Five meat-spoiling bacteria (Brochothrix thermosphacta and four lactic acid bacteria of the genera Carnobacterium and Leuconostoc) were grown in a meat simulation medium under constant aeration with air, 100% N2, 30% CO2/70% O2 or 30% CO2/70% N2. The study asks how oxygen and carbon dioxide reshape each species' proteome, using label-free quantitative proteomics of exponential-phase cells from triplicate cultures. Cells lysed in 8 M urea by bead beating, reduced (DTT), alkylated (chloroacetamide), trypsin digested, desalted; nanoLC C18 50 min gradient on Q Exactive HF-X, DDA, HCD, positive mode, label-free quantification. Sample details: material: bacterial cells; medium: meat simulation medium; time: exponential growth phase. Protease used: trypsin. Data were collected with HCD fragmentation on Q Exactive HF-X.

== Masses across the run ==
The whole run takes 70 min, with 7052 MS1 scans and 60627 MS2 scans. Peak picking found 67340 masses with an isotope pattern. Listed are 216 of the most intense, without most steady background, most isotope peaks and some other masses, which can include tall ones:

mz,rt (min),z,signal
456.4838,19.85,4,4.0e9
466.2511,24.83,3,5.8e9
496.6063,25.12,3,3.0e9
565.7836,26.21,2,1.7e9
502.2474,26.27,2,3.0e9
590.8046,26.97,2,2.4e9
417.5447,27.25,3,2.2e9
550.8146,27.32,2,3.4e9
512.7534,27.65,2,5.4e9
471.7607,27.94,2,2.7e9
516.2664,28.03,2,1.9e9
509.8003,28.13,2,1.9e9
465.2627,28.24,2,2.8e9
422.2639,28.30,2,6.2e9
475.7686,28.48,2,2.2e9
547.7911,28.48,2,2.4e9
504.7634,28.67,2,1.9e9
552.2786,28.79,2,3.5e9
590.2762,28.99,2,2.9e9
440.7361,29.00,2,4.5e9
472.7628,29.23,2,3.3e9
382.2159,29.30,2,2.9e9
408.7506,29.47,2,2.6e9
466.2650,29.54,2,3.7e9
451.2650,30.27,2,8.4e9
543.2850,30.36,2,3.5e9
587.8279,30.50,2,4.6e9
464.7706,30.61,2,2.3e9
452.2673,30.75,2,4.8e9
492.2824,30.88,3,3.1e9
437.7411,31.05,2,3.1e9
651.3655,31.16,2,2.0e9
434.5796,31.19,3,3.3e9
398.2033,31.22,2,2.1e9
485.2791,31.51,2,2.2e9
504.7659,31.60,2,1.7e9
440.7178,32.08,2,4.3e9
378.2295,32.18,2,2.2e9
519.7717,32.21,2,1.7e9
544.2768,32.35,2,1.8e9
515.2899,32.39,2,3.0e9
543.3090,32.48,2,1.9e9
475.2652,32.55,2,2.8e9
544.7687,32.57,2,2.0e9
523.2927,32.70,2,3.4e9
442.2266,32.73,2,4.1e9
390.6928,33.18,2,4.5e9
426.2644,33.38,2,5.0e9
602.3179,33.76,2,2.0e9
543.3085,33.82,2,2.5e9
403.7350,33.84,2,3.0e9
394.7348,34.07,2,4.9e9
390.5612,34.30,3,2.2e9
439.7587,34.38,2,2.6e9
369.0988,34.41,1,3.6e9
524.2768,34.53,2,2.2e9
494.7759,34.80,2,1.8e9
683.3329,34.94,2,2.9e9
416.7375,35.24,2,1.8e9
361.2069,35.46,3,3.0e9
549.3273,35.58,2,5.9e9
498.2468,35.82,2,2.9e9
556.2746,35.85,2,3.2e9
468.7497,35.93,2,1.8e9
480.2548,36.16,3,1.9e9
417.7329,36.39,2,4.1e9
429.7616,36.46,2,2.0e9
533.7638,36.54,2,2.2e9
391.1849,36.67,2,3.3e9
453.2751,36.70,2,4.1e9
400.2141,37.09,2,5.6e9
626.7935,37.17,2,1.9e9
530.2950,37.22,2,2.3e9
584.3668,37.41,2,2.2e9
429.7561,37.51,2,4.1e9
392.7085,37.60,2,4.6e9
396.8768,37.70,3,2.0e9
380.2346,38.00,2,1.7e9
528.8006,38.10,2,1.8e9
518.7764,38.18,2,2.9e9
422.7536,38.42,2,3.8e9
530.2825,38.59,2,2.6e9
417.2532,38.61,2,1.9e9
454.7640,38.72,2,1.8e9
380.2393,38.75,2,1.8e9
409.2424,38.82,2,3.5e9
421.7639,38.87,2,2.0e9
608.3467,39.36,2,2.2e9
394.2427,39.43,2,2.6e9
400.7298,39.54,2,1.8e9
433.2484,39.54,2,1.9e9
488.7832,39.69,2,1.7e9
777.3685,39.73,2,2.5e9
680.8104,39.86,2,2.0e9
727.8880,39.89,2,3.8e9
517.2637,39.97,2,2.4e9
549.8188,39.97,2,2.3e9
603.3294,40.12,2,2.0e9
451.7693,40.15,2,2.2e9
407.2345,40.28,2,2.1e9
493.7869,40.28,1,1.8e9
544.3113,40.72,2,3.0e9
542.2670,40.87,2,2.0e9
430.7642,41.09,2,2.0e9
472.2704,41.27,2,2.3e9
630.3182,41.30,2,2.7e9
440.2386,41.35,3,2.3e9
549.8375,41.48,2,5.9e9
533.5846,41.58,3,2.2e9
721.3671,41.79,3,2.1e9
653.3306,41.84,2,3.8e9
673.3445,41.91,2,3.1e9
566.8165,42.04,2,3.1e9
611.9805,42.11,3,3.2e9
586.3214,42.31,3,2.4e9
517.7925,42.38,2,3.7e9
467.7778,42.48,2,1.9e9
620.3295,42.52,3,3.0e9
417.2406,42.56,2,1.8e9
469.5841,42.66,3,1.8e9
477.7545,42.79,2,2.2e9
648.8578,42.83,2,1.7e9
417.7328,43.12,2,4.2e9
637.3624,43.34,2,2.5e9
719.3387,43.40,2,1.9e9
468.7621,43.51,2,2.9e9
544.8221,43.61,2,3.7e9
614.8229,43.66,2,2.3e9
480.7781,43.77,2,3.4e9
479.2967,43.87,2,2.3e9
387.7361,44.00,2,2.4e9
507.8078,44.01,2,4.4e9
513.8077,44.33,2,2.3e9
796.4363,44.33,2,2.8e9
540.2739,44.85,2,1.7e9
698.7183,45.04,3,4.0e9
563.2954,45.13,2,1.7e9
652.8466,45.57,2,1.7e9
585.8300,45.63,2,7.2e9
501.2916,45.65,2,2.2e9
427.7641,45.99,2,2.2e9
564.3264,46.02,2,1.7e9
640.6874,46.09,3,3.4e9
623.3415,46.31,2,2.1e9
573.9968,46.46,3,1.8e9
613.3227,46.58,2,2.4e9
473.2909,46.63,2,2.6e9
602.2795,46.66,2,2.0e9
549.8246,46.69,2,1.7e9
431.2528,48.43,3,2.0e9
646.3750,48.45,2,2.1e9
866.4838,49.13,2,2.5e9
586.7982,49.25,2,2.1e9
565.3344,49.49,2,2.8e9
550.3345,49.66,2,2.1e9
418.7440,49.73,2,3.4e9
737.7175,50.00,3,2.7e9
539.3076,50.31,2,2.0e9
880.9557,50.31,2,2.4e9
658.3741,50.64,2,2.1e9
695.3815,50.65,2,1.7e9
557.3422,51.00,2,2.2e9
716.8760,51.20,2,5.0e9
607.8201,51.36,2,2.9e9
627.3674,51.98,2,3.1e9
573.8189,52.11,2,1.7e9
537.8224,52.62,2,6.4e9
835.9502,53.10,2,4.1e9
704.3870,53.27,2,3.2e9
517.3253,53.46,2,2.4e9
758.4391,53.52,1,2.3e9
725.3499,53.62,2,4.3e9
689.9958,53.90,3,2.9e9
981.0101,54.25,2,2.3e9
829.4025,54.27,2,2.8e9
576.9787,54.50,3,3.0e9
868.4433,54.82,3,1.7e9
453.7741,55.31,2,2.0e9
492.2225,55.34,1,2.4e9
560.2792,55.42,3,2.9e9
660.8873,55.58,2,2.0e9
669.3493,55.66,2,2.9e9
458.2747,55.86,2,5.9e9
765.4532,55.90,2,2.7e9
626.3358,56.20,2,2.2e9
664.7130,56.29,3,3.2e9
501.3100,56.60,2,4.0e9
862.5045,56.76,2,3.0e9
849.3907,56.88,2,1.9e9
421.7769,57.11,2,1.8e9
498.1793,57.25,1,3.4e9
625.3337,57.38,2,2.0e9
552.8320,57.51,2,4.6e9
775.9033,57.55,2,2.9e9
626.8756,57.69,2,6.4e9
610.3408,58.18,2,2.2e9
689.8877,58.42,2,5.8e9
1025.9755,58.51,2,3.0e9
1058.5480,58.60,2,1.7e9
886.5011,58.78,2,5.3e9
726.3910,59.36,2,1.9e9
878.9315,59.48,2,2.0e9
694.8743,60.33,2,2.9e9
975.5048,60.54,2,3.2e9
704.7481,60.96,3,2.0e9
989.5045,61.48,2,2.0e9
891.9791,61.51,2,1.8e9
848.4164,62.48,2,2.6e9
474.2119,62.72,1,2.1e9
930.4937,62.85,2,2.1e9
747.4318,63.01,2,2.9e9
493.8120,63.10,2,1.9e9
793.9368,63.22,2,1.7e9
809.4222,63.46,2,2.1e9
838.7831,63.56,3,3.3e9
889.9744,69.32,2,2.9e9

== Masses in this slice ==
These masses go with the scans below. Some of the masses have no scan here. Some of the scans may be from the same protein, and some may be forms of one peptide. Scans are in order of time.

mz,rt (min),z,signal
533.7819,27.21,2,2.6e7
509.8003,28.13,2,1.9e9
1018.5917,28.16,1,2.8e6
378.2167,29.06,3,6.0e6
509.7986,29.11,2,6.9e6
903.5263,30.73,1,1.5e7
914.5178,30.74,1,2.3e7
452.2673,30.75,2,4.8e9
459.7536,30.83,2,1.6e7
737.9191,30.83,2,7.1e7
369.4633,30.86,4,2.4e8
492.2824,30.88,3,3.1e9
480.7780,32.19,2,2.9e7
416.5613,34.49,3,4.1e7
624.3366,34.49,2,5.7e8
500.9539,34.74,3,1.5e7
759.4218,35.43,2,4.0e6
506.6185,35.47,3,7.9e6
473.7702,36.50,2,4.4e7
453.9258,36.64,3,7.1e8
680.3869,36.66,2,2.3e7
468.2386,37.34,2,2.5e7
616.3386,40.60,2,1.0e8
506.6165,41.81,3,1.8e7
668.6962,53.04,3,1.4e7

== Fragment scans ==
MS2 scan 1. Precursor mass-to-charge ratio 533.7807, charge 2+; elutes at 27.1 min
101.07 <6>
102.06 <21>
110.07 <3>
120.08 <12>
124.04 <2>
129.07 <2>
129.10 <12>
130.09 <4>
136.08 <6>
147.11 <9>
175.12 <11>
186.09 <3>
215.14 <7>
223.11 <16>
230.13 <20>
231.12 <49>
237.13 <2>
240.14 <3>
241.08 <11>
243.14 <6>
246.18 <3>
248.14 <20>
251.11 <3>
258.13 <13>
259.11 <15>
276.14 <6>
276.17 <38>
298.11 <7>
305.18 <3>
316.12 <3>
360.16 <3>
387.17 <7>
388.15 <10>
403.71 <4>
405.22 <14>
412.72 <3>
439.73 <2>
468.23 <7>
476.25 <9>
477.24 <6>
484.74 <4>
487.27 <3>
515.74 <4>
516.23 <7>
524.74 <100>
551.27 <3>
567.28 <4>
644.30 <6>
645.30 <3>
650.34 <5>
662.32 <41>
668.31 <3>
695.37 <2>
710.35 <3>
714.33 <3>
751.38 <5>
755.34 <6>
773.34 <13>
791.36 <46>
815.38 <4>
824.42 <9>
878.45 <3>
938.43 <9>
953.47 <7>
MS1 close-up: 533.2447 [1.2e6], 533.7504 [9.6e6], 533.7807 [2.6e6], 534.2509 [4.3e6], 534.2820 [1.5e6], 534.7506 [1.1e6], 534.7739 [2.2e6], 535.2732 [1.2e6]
Proposed peptide: IEEKFDSAK (85%) / something unlisted (15%)
Protein: CsbD family protein (KII88_07735, A0AB35G0U0)
Fragment annotation: E immonium at 102.06; F immonium at 120.08; y1-H2O at 129.10; y1-NH3 at 130.09; y1 at 147.11; a2 at 215.14; b2 at 243.14; y3 at 305.18; y7-H2O^2 at 403.71; y7^2 at 412.72; y8-H2O^2 at 468.23; y8^2 at 477.24; y5 at 567.28; y6 at 695.37; y7 at 824.42; y8 at 953.47

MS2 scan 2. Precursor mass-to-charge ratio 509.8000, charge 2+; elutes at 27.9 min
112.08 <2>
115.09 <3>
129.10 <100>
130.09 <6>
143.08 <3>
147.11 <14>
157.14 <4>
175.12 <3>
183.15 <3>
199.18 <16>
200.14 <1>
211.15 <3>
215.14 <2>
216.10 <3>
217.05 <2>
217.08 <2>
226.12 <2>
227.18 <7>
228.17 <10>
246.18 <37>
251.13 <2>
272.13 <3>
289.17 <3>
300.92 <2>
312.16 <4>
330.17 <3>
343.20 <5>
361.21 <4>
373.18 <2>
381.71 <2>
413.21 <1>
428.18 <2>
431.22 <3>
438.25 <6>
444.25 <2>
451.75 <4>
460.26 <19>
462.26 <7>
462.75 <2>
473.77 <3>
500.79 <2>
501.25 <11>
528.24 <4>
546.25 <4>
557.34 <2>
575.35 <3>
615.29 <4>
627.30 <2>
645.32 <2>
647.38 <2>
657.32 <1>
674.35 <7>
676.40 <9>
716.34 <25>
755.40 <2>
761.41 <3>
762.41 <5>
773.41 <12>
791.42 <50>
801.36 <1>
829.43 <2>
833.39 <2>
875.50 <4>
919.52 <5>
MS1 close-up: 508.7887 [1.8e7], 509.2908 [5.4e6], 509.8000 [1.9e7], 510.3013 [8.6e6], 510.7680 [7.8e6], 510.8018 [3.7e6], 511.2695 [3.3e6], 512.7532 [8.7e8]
Proposed peptide: VKDTITDVK (99%)
Protein: CsbD family protein (KII88_07735, A0AB35G0U0)
Fragment annotation: y1-H2O at 129.10; y1-NH3 at 130.09; y1 at 147.11; b2-NH3 at 211.15; int(TI) at 215.14; int(DT) at 217.08; b2 at 228.17; y2 at 246.18; int(DTI) at 330.17; b3 at 343.20; y3 at 361.21; int(DTIT) at 431.22; b4 at 444.25; y8-NH3^2 at 451.75; y8^2 at 460.26; y4 at 462.26; b5 at 557.34; y5 at 575.35; y6 at 676.40; b7-H2O at 755.40; b7 at 773.41; y7 at 791.42; y8 at 919.52

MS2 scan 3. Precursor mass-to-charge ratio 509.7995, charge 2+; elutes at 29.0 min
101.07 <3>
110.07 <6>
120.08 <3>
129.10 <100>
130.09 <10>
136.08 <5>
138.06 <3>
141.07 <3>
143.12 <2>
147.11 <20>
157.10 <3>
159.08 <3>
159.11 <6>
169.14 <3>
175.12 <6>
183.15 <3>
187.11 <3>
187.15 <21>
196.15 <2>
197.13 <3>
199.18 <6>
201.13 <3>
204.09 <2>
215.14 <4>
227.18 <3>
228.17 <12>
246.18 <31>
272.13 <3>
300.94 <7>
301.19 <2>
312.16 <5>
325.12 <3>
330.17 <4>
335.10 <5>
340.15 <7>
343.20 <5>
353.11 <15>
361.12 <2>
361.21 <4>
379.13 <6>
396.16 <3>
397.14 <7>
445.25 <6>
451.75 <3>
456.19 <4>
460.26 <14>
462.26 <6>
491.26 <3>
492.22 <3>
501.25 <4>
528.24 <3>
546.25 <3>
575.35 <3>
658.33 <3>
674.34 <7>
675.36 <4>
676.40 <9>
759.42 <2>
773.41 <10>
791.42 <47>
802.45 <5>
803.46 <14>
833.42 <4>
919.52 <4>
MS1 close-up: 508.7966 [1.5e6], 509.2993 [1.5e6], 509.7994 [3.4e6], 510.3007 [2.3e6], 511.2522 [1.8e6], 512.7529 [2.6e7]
The same precursor as scan 2. Recurring here: that scan's y2, y3, y4, y5, y6, y7, y8 and y8^2.
Proposed peptide: VKDTITDVK (99%)
Protein: CsbD family protein (KII88_07735, A0AB35G0U0)
Fragment annotation: y1-H2O at 129.10; y1-NH3 at 130.09; y1 at 147.11; b2 at 228.17; y2 at 246.18; int(DTI-H2O) at 312.16; int(DTI) at 330.17; b3 at 343.20; y3 at 361.21; y8-NH3^2 at 451.75; y8^2 at 460.26; y4 at 462.26; y5 at 575.35; y6 at 676.40; b7 at 773.41; y7 at 791.42; y8 at 919.52

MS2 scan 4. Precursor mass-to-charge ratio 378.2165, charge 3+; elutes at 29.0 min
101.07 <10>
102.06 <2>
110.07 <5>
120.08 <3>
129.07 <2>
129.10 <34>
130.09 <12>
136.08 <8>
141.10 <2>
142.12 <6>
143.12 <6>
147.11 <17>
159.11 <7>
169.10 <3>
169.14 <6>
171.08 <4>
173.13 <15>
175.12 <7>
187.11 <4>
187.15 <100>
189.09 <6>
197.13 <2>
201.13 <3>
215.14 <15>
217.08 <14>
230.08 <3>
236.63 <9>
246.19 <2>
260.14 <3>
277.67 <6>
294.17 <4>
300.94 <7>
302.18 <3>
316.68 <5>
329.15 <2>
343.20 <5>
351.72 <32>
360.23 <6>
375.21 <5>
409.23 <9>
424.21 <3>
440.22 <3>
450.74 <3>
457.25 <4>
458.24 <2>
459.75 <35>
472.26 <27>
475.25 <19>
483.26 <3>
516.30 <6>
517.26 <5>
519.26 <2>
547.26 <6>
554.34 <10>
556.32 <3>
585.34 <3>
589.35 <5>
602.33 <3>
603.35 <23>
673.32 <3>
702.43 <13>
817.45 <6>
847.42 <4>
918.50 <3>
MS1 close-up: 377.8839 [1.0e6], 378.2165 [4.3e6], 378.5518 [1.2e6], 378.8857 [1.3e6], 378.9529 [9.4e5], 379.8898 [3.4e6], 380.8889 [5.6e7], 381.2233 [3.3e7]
Proposed peptide: TITDVKDNVK (99%)
Protein: CsbD family protein (KII88_07735, A0AB35G0U0)
Fragment annotation: y1-H2O at 129.10; y1-NH3 at 130.09; y1 at 147.11; a2 at 187.15; int(TD-CO) at 189.09; b2-H2O at 197.13; b2 at 215.14; int(TD) at 217.08; int(DN) at 230.08; y2 at 246.19; y5^2 at 302.18; int(DNV) at 329.15; y3-NH3 at 343.20; y6^2 at 351.72; y3 at 360.23; y7^2 at 409.23; y8-H2O^2 at 450.74; y4-H2O at 457.25; y4-NH3 at 458.24; y8^2 at 459.75; y4 at 475.25; y9^2 at 516.30; y5-H2O at 585.34; y5 at 603.35; y6 at 702.43; y7 at 817.45; y8 at 918.50

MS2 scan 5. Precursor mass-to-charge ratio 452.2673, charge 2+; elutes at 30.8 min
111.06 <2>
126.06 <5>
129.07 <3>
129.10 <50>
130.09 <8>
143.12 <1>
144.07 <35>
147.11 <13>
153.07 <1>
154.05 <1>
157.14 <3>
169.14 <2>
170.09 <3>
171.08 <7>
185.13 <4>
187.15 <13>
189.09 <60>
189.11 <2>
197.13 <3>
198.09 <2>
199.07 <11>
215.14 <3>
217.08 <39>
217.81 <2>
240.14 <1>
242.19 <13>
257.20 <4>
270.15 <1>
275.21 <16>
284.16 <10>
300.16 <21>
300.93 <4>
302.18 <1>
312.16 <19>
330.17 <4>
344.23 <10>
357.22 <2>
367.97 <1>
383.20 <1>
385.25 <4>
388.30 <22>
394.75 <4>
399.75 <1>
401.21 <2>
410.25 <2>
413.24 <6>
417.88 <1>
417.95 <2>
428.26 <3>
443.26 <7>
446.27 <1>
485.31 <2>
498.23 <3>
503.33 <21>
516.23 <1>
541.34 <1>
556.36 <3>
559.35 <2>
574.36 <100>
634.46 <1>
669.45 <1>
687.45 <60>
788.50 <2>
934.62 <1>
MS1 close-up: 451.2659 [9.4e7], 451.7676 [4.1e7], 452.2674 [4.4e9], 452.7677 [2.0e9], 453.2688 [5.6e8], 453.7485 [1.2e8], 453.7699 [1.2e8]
Proposed peptide: DTIADLKK (99%)
Protein: CsbD family protein (KII88_07735, A0AB35G0U0)
Fragment annotation: y1-H2O at 129.10; y1-NH3 at 130.09; y1 at 147.11; int(IA-CO) at 157.14; int(IA) at 185.13; int(TI-CO) at 187.15; a2 at 189.09; int(TI-H2O) at 197.13; b2-H2O at 199.07; int(TI) at 215.14; b2 at 217.08; int(LK) at 242.19; y2-H2O at 257.20; y2 at 275.21; int(IAD) at 300.16; a3 at 302.18; b3-H2O at 312.16; b3 at 330.17; y6^2 at 344.23; int(DLK) at 357.22; b4-H2O at 383.20; y3 at 388.30; y7^2 at 394.75; b4 at 401.21; int(IADL) at 413.24; int(ADLK) at 428.26; prec-H2O^2 at 443.26; y4-H2O at 485.31; b5-H2O at 498.23; y4 at 503.33; b5 at 516.23; y5-H2O at 556.36; y5 at 574.36; y6 at 687.45; y7 at 788.50

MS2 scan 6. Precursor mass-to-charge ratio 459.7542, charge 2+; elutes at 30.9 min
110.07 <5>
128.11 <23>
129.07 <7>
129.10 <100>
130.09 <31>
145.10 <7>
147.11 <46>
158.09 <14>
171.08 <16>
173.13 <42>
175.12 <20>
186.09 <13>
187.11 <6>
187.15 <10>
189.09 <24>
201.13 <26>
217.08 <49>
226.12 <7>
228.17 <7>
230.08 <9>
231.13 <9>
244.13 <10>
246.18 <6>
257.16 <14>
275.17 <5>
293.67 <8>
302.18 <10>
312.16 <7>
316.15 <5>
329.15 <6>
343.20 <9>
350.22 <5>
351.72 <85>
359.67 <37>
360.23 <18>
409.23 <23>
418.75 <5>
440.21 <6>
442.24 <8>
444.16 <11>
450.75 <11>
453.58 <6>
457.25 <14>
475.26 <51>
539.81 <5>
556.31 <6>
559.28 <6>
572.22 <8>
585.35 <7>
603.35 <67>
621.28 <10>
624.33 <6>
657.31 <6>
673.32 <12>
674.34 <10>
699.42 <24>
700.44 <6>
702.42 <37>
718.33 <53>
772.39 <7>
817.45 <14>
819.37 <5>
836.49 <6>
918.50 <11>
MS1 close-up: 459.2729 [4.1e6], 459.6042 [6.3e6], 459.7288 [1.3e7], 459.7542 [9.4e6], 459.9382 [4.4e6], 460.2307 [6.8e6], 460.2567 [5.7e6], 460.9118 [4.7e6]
Relative to scan 4, this peptide measures about 214.13 Da lighter. Recurring here: that scan's y3, y4, y5, y5^2, y6, y6^2, y7 and y7^2.
Proposed peptide: TDVKDNVK (99%)
Protein: CsbD family protein (KII88_07735, A0AB35G0U0)
Fragment annotation: y1-H2O at 129.10; y1-NH3 at 130.09; y1 at 147.11; a2 at 189.09; b2 at 217.08; y2-H2O at 228.17; int(DN) at 230.08; int(KD) at 244.13; y2 at 246.18; y5-NH3^2 at 293.67; y5^2 at 302.18; b3 at 316.15; y3-NH3 at 343.20; y6^2 at 351.72; y3 at 360.23; y7^2 at 409.23; prec-H2O^2 at 450.75; y4-H2O at 457.25; y4 at 475.26; b5 at 559.28; y5-H2O at 585.35; y5 at 603.35; b6 at 673.32; y6 at 702.42; b7 at 772.39; y7 at 817.45; prec at 918.50

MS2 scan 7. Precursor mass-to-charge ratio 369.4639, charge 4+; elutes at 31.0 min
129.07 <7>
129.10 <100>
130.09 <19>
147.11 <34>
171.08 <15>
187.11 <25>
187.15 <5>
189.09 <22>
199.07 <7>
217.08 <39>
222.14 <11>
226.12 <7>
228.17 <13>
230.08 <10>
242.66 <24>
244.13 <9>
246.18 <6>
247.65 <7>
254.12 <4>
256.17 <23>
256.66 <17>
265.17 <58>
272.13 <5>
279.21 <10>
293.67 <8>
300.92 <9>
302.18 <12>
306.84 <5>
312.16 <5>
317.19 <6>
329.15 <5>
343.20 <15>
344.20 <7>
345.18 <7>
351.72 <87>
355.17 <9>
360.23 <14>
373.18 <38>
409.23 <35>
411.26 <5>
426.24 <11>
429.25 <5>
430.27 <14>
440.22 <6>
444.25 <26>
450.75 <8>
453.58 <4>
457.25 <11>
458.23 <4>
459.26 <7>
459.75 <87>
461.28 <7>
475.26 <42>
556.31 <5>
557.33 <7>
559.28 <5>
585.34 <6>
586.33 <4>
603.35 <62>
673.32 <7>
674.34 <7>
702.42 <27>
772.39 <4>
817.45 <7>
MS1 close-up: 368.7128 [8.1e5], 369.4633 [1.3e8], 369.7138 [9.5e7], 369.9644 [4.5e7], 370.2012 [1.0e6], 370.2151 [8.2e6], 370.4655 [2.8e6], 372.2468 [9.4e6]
Against scan 4, this peptide measures about 342.20 Da heavier. Recurring here: scan 4's y4, y5, y5^2, y6, y6^2, y7, y7^2 and y8^2. Shifted by that mass: scan 4's b2 to 557.33 (b5 here).
Proposed peptide: VKDTITDVKDNVK (99%)
Protein: CsbD family protein (KII88_07735, A0AB35G0U0)
Fragment annotation: y1-H2O at 129.10; y1-NH3 at 130.09; y1 at 147.11; int(DT-CO) at 189.09; int(DT-H2O) at 199.07; int(DT) at 217.08; b2 at 228.17; int(DN) at 230.08; int(KD) at 244.13; y2 at 246.18; y5-NH3^2 at 293.67; y5^2 at 302.18; y8^3 at 306.84; int(DNV) at 329.15; b3 at 343.20; int(KDT) at 345.18; y6^2 at 351.72; y3 at 360.23; y7^2 at 409.23; b4-H2O at 426.24; b4 at 444.25; y8-H2O^2 at 450.75; y4-H2O at 457.25; y4-NH3 at 458.23; y12^3 at 459.26; y8^2 at 459.75; y4 at 475.26; b5 at 557.33; y5-H2O at 585.34; y5-NH3 at 586.33; y5 at 603.35; y6 at 702.42; y7 at 817.45

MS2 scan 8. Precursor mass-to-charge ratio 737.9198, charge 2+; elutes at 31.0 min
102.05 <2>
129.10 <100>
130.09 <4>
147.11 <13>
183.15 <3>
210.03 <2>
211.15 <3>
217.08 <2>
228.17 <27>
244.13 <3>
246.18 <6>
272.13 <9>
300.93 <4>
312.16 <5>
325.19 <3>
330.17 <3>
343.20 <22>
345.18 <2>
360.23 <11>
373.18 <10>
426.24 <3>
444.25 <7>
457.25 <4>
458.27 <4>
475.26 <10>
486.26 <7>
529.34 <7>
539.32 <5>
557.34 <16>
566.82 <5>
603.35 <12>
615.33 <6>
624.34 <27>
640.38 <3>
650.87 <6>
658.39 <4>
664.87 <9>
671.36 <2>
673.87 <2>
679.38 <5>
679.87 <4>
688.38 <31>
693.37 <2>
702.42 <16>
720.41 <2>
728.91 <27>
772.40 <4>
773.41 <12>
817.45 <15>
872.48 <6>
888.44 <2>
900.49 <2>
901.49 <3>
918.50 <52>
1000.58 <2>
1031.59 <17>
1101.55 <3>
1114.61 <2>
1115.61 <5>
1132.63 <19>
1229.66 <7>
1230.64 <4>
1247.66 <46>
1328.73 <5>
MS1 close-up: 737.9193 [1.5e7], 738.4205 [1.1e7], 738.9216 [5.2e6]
The same neutral mass as scan 7, in a different charge state and at about the same time. Shared peaks include scan 7's b5, y1, y2, y3, y4, y5, y6 and y7.
Proposed peptide: VKDTITDVKDNVK (99%)
Protein: CsbD family protein (KII88_07735, A0AB35G0U0)
Fragment annotation: y1-H2O at 129.10; y1-NH3 at 130.09; y1 at 147.11; b2-NH3 at 211.15; int(DT) at 217.08; b2 at 228.17; int(KD) at 244.13; y2 at 246.18; int(DTI-H2O) at 312.16; b3-H2O at 325.19; int(DTI) at 330.17; b3 at 343.20; int(KDT) at 345.18; y3 at 360.23; b4-H2O at 426.24; b4 at 444.25; y4-H2O at 457.25; int(KDTI) at 458.27; y4 at 475.26; a5 at 529.34; b5-H2O at 539.32; b5 at 557.34; y10^2 at 566.82; y5 at 603.35; b11^2 at 615.33; y11^2 at 624.34; b6-H2O at 640.38; b6 at 658.39; b12^2 at 664.87; y12-H2O^2 at 679.38; y12-NH3^2 at 679.87; y12^2 at 688.38; y6 at 702.42; prec-H2O^2 at 728.91; b7 at 773.41; y7 at 817.45; b8 at 872.48; y8-H2O at 900.49; y8 at 918.50; b9 at 1000.58; y9 at 1031.59; b10 at 1115.61; y10 at 1132.63; b11 at 1229.66; y11-NH3 at 1230.64; y11 at 1247.66; b12 at 1328.73

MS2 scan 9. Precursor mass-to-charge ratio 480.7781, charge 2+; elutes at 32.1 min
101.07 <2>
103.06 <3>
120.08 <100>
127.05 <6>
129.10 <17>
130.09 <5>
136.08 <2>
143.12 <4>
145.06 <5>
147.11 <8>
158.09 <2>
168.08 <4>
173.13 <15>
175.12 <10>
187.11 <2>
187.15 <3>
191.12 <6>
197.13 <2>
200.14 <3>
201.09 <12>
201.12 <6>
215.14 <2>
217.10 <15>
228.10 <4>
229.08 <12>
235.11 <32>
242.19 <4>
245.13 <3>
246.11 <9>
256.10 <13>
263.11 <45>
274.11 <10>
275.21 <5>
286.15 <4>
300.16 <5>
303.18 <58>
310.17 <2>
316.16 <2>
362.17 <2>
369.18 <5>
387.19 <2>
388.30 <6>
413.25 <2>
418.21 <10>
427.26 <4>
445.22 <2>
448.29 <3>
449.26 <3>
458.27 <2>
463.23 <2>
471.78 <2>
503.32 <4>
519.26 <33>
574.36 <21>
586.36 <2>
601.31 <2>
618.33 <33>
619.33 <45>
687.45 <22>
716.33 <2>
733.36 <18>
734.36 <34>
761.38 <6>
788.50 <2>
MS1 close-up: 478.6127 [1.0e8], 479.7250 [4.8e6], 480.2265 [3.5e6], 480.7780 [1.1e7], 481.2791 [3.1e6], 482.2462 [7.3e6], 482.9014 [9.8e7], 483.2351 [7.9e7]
Relative to scan 5, the neutral mass is about 57.02 Da heavier. Recurring here: scan 5's y1, y2, y3, y4, y5, y6 and y7. Moved by the same mass: scan 5's b2 to 274.11, b3 to 387.19.
Proposed peptide: [Carbamidomethyl]-DTIADLKK (75%) / D[Carbamidomethyl]TIADLKK (15%)
Localization is not certain.
Protein: CsbD family protein (KII88_07735, A0AB35G0U0)
Fragment annotation (top candidate): y1-H2O at 129.10; y1-NH3 at 130.09; a1 at 145.06; y1 at 147.11; a2 at 246.11; b2-H2O at 256.10; b2 at 274.11; y2 at 275.21; b3-H2O at 369.18; b3 at 387.19; y3 at 388.30; y4 at 503.32; y5 at 574.36; y6 at 687.45; y7 at 788.50

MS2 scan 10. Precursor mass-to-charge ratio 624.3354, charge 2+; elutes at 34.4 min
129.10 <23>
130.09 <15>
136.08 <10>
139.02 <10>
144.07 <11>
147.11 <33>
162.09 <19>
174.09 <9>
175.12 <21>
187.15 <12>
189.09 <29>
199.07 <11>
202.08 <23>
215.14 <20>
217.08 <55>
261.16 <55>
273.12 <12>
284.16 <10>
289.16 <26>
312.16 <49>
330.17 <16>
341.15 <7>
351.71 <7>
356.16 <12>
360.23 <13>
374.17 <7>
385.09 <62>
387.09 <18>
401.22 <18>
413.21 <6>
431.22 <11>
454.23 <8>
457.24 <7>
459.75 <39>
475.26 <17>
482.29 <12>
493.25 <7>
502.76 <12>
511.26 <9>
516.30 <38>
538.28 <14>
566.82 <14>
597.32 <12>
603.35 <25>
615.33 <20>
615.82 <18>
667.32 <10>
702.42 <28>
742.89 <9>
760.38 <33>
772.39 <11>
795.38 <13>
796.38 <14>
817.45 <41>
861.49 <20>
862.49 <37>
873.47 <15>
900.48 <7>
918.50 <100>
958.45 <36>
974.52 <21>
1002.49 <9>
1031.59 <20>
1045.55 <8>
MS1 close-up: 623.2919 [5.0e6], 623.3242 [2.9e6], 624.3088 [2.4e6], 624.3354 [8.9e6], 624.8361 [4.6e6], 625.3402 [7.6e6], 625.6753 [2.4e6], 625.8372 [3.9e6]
Compared with scan 4, this peptide measures about 115.03 Da heavier. Shared peaks include that scan's y4, y5, y6, y6^2, y7, y8, y8^2 and y9^2. Shifted by that mass: that scan's b2 to 330.17 (b3 here).
Proposed peptide: DTITDVKDNVK (99%)
Protein: CsbD family protein (KII88_07735, A0AB35G0U0)
Fragment annotation: y1-H2O at 129.10; y1-NH3 at 130.09; y1 at 147.11; int(TI-CO) at 187.15; a2 at 189.09; b2-H2O at 199.07; int(TI) at 215.14; b2 at 217.08; b3-H2O at 312.16; b3 at 330.17; y6^2 at 351.71; y3 at 360.23; b4-H2O at 413.21; b4 at 431.22; y4-H2O at 457.24; y8^2 at 459.75; y4 at 475.26; y9^2 at 516.30; y10^2 at 566.82; y5 at 603.35; prec-H2O^2 at 615.33; prec-NH3^2 at 615.82; y6 at 702.42; y7 at 817.45; y8-H2O at 900.48; y8 at 918.50; b9 at 1002.49; y9 at 1031.59

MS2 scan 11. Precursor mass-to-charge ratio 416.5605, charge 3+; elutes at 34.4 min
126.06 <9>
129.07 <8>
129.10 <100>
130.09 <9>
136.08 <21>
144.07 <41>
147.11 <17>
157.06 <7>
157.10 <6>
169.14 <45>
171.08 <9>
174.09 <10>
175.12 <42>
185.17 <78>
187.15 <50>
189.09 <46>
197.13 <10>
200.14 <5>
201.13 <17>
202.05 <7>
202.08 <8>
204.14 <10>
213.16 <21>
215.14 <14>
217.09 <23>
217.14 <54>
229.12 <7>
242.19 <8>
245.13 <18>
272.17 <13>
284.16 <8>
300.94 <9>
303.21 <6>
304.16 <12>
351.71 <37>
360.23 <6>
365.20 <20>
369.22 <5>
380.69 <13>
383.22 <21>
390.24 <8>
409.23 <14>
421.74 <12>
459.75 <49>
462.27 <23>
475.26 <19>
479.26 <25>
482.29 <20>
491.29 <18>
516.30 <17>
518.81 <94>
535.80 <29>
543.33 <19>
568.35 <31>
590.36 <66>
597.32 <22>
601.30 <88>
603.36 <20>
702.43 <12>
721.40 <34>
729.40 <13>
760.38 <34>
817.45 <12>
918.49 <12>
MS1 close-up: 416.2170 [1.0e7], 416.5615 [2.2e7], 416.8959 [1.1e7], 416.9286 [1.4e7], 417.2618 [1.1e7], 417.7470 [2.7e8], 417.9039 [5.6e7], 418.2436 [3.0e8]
Same neutral mass as scan 10, in a different charge state and at about the same time. The peaks in common include scan 10's y4, y5, y6, y6^2, y7, y8, y8^2 and y9^2.
Proposed peptide: DTITDVKDNVK (99%)
Protein: CsbD family protein (KII88_07735, A0AB35G0U0)
Fragment annotation: y1-H2O at 129.10; y1-NH3 at 130.09; y1 at 147.11; a2 at 189.09; b2 at 217.09; y4-H2O^2 at 229.12; y6^2 at 351.71; y3 at 360.23; y7^2 at 409.23; y8^2 at 459.75; y4 at 475.26; y9^2 at 516.30; y5 at 603.36; y6 at 702.43; y7 at 817.45; y8 at 918.49

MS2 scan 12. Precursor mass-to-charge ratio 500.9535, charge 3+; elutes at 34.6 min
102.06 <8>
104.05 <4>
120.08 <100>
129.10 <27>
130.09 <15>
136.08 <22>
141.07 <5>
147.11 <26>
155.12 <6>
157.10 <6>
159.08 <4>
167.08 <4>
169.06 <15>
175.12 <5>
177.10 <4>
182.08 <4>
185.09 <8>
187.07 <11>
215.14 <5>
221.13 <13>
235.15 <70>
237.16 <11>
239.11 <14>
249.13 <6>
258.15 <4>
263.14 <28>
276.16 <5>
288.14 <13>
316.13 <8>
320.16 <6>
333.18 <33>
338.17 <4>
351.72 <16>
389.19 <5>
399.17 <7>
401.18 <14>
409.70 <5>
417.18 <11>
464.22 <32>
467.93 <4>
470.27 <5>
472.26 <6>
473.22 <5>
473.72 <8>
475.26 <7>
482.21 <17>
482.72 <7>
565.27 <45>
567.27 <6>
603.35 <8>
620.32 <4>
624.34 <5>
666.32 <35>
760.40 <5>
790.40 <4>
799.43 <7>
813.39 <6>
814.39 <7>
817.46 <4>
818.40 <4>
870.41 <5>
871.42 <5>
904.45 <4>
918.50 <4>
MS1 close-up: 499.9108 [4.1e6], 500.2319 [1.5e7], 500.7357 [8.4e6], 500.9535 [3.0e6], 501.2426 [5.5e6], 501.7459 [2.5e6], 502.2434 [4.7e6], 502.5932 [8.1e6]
Proposed peptide: [Delta:H(2)C(2)]-VKDTITDVKDNVK (35%) / something unlisted (65%)
Protein: CsbD family protein (KII88_07735, A0AB35G0U0), if the peptide is right
Fragment annotation: y1-H2O at 129.10; y1-NH3 at 130.09; y1 at 147.11; b2-NH3 at 237.16; y6^2 at 351.72; b4 at 470.27; y4 at 475.26; y5 at 603.35; y11^2 at 624.34; b7 at 799.43; y7 at 817.46; y8 at 918.50

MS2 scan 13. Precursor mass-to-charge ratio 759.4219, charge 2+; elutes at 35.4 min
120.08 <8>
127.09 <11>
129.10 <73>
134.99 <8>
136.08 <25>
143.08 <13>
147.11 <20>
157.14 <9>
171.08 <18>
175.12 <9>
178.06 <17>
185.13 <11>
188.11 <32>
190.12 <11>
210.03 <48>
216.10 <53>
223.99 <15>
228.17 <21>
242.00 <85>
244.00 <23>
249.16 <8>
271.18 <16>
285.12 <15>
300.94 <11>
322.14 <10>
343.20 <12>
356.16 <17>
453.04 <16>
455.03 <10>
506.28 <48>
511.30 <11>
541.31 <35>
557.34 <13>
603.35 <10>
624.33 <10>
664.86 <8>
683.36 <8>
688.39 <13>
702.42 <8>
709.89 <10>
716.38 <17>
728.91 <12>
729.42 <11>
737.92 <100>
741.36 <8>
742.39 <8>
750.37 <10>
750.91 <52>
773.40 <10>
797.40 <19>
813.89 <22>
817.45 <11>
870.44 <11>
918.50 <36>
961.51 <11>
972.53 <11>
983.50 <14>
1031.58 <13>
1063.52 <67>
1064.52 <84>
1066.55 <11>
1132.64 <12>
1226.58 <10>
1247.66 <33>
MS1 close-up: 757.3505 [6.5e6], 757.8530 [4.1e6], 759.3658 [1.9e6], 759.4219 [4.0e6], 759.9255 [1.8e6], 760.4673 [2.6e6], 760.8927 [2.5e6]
Against scan 7, this peptide measures about 43.00 Da heavier. Shared peaks include that scan's y1, y5, y6 and y7. Moved by the same mass: that scan's b2 to 271.18.
Proposed peptide: [Carbamyl]-VKDTITDVKDNVK (85%) / something unlisted (15%)
Protein: CsbD family protein (KII88_07735, A0AB35G0U0)
Fragment annotation: y1-H2O at 129.10; b1 at 143.08; y1 at 147.11; y2-H2O at 228.17; b2 at 271.18; y3-NH3 at 343.20; y5 at 603.35; y11^2 at 624.33; y12^2 at 688.39; y6 at 702.42; prec-NH3^2 at 750.91; y7 at 817.45; y8 at 918.50; y9 at 1031.58; y10 at 1132.64; y11 at 1247.66

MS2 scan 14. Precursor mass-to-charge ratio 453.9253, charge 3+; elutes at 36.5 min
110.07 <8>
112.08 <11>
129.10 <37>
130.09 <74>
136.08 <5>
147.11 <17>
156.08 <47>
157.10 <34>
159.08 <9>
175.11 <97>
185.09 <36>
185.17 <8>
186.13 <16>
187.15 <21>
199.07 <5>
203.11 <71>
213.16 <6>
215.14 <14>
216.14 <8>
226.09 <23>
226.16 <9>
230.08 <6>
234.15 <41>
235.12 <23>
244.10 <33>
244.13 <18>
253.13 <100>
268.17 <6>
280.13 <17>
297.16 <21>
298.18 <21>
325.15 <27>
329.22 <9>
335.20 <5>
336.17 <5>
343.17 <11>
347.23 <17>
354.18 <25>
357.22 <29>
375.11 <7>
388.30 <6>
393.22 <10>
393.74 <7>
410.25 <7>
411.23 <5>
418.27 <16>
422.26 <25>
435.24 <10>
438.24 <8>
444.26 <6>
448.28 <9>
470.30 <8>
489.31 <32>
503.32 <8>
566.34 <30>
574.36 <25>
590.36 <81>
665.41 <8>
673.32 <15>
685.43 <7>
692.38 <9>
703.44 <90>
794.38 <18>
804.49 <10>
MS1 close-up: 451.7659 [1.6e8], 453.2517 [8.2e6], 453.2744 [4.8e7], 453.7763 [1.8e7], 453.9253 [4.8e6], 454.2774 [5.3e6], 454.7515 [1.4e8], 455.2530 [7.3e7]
Compared with scan 5, this peptide measures about 456.23 Da heavier. The peaks in common include that scan's y1, y3, y4 and y5. Moved by the same mass: that scan's b2 to 673.32 (b6 here).
Proposed peptide: DNVKDTIADLKK (90%)
Protein: CsbD family protein (KII88_07735, A0AB35G0U0)
Fragment annotation: y1-H2O at 129.10; y1-NH3 at 130.09; y1 at 147.11; b2 at 230.08; y3 at 388.30; y4 at 503.32; y5 at 574.36; b6 at 673.32
Probably co-isolated: TTLTAAISK [z=2] - b2 at 203.11; y2 at 234.15; y3 at 347.23; y4 at 418.27; y5 at 489.31; y6 at 590.36; y7 at 703.44; y8 at 804.49

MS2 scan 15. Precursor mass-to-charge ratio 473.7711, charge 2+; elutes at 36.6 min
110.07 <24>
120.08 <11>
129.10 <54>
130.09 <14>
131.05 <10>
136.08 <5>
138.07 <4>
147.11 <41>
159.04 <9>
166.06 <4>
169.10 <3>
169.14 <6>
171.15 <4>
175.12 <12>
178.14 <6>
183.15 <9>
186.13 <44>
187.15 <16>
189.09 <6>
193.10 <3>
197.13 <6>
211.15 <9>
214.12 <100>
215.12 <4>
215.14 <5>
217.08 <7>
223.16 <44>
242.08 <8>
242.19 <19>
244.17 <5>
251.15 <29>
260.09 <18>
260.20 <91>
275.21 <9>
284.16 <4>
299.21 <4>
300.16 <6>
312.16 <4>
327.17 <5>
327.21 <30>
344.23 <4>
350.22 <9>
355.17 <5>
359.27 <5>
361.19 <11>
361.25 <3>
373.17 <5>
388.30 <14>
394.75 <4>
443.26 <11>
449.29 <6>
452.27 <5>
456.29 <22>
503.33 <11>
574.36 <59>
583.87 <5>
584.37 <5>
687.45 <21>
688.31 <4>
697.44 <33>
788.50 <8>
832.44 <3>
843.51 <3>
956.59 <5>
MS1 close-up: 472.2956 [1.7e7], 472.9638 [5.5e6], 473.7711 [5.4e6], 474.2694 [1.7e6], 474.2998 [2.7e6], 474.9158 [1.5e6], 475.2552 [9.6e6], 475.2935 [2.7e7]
Against scan 5, this peptide measures about 43.01 Da heavier. Shared peaks include scan 5's y2, y3, y4, y5, y6, y6^2, y7 and y7^2. Shifted by that mass: scan 5's b2 to 260.09, b3 to 373.17.
Proposed peptide: [Carbamyl]-DTIADLKK (85%) / something unlisted (15%)
Protein: CsbD family protein (KII88_07735, A0AB35G0U0)
Fragment annotation: y1-H2O at 129.10; y1-NH3 at 130.09; a1 at 131.05; y1 at 147.11; b1 at 159.04; b2-H2O at 242.08; b2 at 260.09; y2 at 275.21; int(IAD) at 300.16; y6^2 at 344.23; b3-H2O at 355.17; b3 at 373.17; y3 at 388.30; y7^2 at 394.75; y4 at 503.33; y5 at 574.36; y6 at 687.45; y7 at 788.50

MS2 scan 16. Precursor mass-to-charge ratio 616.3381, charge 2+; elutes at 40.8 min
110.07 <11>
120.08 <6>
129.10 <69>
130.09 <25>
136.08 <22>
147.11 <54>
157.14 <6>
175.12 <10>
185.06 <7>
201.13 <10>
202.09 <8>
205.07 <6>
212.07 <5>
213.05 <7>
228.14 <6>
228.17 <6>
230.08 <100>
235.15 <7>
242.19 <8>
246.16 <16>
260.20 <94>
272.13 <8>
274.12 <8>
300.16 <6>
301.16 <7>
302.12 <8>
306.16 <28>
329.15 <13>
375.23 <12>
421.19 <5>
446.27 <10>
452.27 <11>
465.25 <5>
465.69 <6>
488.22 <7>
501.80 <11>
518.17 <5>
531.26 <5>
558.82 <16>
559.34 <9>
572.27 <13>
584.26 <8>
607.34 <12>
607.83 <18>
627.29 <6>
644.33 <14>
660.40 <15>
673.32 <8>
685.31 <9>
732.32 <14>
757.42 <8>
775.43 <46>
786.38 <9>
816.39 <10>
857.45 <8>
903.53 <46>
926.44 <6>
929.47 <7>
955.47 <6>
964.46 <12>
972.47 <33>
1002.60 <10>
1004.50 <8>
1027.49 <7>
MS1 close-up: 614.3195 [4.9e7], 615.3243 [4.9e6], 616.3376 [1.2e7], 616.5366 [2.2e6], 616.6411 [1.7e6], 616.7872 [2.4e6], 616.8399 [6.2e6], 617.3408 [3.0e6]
Compared with scan 14, this peptide measures about 128.09 Da lighter. Shared peaks include that scan's b2, b6 and y1. Shifted by that mass: scan 14's y3 to 260.20 (y2 here), y4 to 375.23 (y3 here), y5 to 446.27 (y4 here).
Proposed peptide: DNVKDTIADLK (99%)
Protein: CsbD family protein (KII88_07735, A0AB35G0U0)
Fragment annotation: y1-H2O at 129.10; y1-NH3 at 130.09; y1 at 147.11; a2 at 202.09; b2-H2O at 212.07; b2-NH3 at 213.05; int(VK) at 228.17; b2 at 230.08; y2-H2O at 242.19; y2 at 260.20; int(IAD) at 300.16; a3 at 301.16; b3 at 329.15; y3 at 375.23; y4 at 446.27; y8^2 at 452.27; y9^2 at 501.80; y10^2 at 558.82; b5 at 572.27; prec-H2O^2 at 607.34; prec-NH3^2 at 607.83; y6 at 660.40; b6 at 673.32; y7-H2O at 757.42; y7 at 775.43; b8 at 857.45; y8 at 903.53; b9 at 972.47; y9 at 1002.60
Probably co-isolated: GDVYVHGYREDGDITTTYDMR [z=4] - y1 at 175.12; b3 at 272.13; y2 at 306.16; y3 at 421.19; y4 at 584.26; y5 at 685.31

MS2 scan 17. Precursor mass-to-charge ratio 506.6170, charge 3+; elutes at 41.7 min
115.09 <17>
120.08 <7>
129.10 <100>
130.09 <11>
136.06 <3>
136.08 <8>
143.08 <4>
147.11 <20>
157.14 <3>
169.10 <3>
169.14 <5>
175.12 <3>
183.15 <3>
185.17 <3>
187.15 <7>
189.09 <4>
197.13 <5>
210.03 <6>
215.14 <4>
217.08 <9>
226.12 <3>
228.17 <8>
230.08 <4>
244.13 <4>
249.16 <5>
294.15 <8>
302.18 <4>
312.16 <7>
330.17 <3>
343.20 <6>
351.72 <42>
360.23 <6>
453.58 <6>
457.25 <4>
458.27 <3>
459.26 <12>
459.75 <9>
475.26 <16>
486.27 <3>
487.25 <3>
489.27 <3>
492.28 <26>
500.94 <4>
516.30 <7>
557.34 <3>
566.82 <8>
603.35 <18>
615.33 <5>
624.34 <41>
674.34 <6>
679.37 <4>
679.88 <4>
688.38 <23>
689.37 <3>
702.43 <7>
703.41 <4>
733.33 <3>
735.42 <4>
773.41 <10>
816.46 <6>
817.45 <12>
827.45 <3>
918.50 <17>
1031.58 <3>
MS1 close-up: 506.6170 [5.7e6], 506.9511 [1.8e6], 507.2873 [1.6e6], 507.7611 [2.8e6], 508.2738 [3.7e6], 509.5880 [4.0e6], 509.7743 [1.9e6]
Same neutral mass as scan 13, at another charge, but 6 min later. The peaks in common include scan 13's y1, y5, y6, y7, y8, y9, y11^2 and y12^2.
Proposed peptide: [Carbamyl]-VKDTITDVKDNVK (85%) / something unlisted (15%)
Protein: CsbD family protein (KII88_07735, A0AB35G0U0)
Fragment annotation: a1 at 115.09; y1-H2O at 129.10; y1-NH3 at 130.09; b1 at 143.08; y1 at 147.11; int(TI-CO) at 187.15; int(DT-CO) at 189.09; int(TI-H2O) at 197.13; int(TI) at 215.14; int(DT) at 217.08; y2-H2O at 228.17; int(DN) at 230.08; b4^2 at 244.13; y5^2 at 302.18; int(DTI-H2O) at 312.16; int(DTI) at 330.17; y3-NH3 at 343.20; y6^2 at 351.72; y3 at 360.23; y4-H2O at 457.25; a4 at 459.26; y8^2 at 459.75; y4 at 475.26; b4 at 487.25; prec-NH3^3 at 500.94; y9^2 at 516.30; y10^2 at 566.82; y5 at 603.35; y11-H2O^2 at 615.33; y11^2 at 624.34; y12-H2O^2 at 679.37; y12-H2O^2 iso1 at 679.88; y12^2 at 688.38; y6 at 702.43; y7 at 817.45; y8 at 918.50; y9 at 1031.58

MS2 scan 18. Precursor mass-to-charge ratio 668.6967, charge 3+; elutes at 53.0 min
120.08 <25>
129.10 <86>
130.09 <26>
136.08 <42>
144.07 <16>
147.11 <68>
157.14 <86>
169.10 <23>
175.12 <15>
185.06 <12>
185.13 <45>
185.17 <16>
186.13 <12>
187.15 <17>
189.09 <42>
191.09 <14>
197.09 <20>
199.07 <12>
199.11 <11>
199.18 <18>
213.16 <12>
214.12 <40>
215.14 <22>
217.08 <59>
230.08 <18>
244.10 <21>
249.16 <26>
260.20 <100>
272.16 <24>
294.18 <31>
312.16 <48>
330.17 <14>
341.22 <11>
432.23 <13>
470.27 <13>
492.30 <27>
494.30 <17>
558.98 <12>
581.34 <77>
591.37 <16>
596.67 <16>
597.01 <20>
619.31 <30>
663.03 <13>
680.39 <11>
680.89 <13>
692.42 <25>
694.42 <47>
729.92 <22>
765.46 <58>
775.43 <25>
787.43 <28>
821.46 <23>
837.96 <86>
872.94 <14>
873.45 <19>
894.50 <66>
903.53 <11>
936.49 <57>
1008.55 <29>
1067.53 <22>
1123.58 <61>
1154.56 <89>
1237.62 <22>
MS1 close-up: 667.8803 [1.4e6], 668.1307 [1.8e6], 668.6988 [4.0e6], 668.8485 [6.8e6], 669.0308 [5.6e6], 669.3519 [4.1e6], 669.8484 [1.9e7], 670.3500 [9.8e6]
Relative to scan 11, this peptide measures about 756.41 Da heavier. The peaks in common include scan 11's b2 and y1. Shifted by that mass, divided by the ion's charge: scan 11's y6^2 to 729.92 (y13^2 here), y7^2 to 787.43 (y14^2 here), y8^2 to 837.96 (y15^2 here), y9^2 to 894.50 (y16^2 here).
Proposed peptide: DTITDVKDNVKDTIADLK (99%)
Protein: CsbD family protein (KII88_07735, A0AB35G0U0)
Fragment annotation: y1-H2O at 129.10; y1-NH3 at 130.09; y1 at 147.11; a2 at 189.09; b2-H2O at 199.07; b2 at 217.08; y2 at 260.20; b3-H2O at 312.16; b3 at 330.17; y15^3 at 558.98; y16^3 at 596.67; y16^3 iso1 at 597.01; prec-NH3^3 at 663.03; y12^2 at 680.39; y12^2 iso1 at 680.89; y13^2 at 729.92; y7 at 775.43; y14^2 at 787.43; y15^2 at 837.96; b16^2 at 872.94; b16^2 iso1 at 873.45; y16^2 at 894.50; y8 at 903.53

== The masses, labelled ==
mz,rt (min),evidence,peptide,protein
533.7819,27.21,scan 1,IEEKFDSAK,CsbD family protein (A0AB35G0U0)
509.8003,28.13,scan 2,VKDTITDVK,CsbD family protein (A0AB35G0U0)
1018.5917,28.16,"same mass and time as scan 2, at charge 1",VKDTITDVK,CsbD family protein (A0AB35G0U0)
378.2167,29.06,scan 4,TITDVKDNVK,CsbD family protein (A0AB35G0U0)
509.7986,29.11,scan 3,VKDTITDVK,CsbD family protein (A0AB35G0U0)
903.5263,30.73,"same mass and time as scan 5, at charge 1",DTIADLKK,CsbD family protein (A0AB35G0U0)
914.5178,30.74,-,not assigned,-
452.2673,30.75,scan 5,DTIADLKK,CsbD family protein (A0AB35G0U0)
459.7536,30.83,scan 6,TDVKDNVK,CsbD family protein (A0AB35G0U0)
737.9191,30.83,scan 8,VKDTITDVKDNVK,CsbD family protein (A0AB35G0U0)
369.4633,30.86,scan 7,VKDTITDVKDNVK,CsbD family protein (A0AB35G0U0)
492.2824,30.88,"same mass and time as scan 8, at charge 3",VKDTITDVKDNVK,CsbD family protein (A0AB35G0U0)
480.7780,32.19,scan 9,[Carbamidomethyl]-DTIADLKK (site uncertain),CsbD family protein (A0AB35G0U0)
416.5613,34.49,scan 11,DTITDVKDNVK,CsbD family protein (A0AB35G0U0)
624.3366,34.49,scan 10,DTITDVKDNVK,CsbD family protein (A0AB35G0U0)
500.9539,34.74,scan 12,[Delta:H(2)C(2)]-VKDTITDVKDNVK (only a guess),"CsbD family protein (A0AB35G0U0), if the peptide is right"
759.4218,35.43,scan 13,[Carbamyl]-VKDTITDVKDNVK,CsbD family protein (A0AB35G0U0)
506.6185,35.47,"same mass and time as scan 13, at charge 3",[Carbamyl]-VKDTITDVKDNVK,CsbD family protein (A0AB35G0U0)
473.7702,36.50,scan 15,[Carbamyl]-DTIADLKK,CsbD family protein (A0AB35G0U0)
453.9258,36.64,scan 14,DNVKDTIADLKK,CsbD family protein (A0AB35G0U0)
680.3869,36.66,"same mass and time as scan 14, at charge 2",DNVKDTIADLKK,CsbD family protein (A0AB35G0U0)
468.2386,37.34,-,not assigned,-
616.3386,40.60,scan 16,DNVKDTIADLK,CsbD family protein (A0AB35G0U0)
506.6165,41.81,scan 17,[Carbamyl]-VKDTITDVKDNVK,CsbD family protein (A0AB35G0U0)
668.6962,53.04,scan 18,DTITDVKDNVKDTIADLK,CsbD family protein (A0AB35G0U0)

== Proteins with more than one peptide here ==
- Scans 1, 2, 3, 4, 5, 6, 7, 8, 9, 10, 11, 13, 14, 15, 16, 17 and 18: 10 peptides of CsbD family protein (KII88_07735, A0AB35G0U0). These scans cover residues 3-11 and 44-64 of its 68 residues. Scan 12 may belong here too.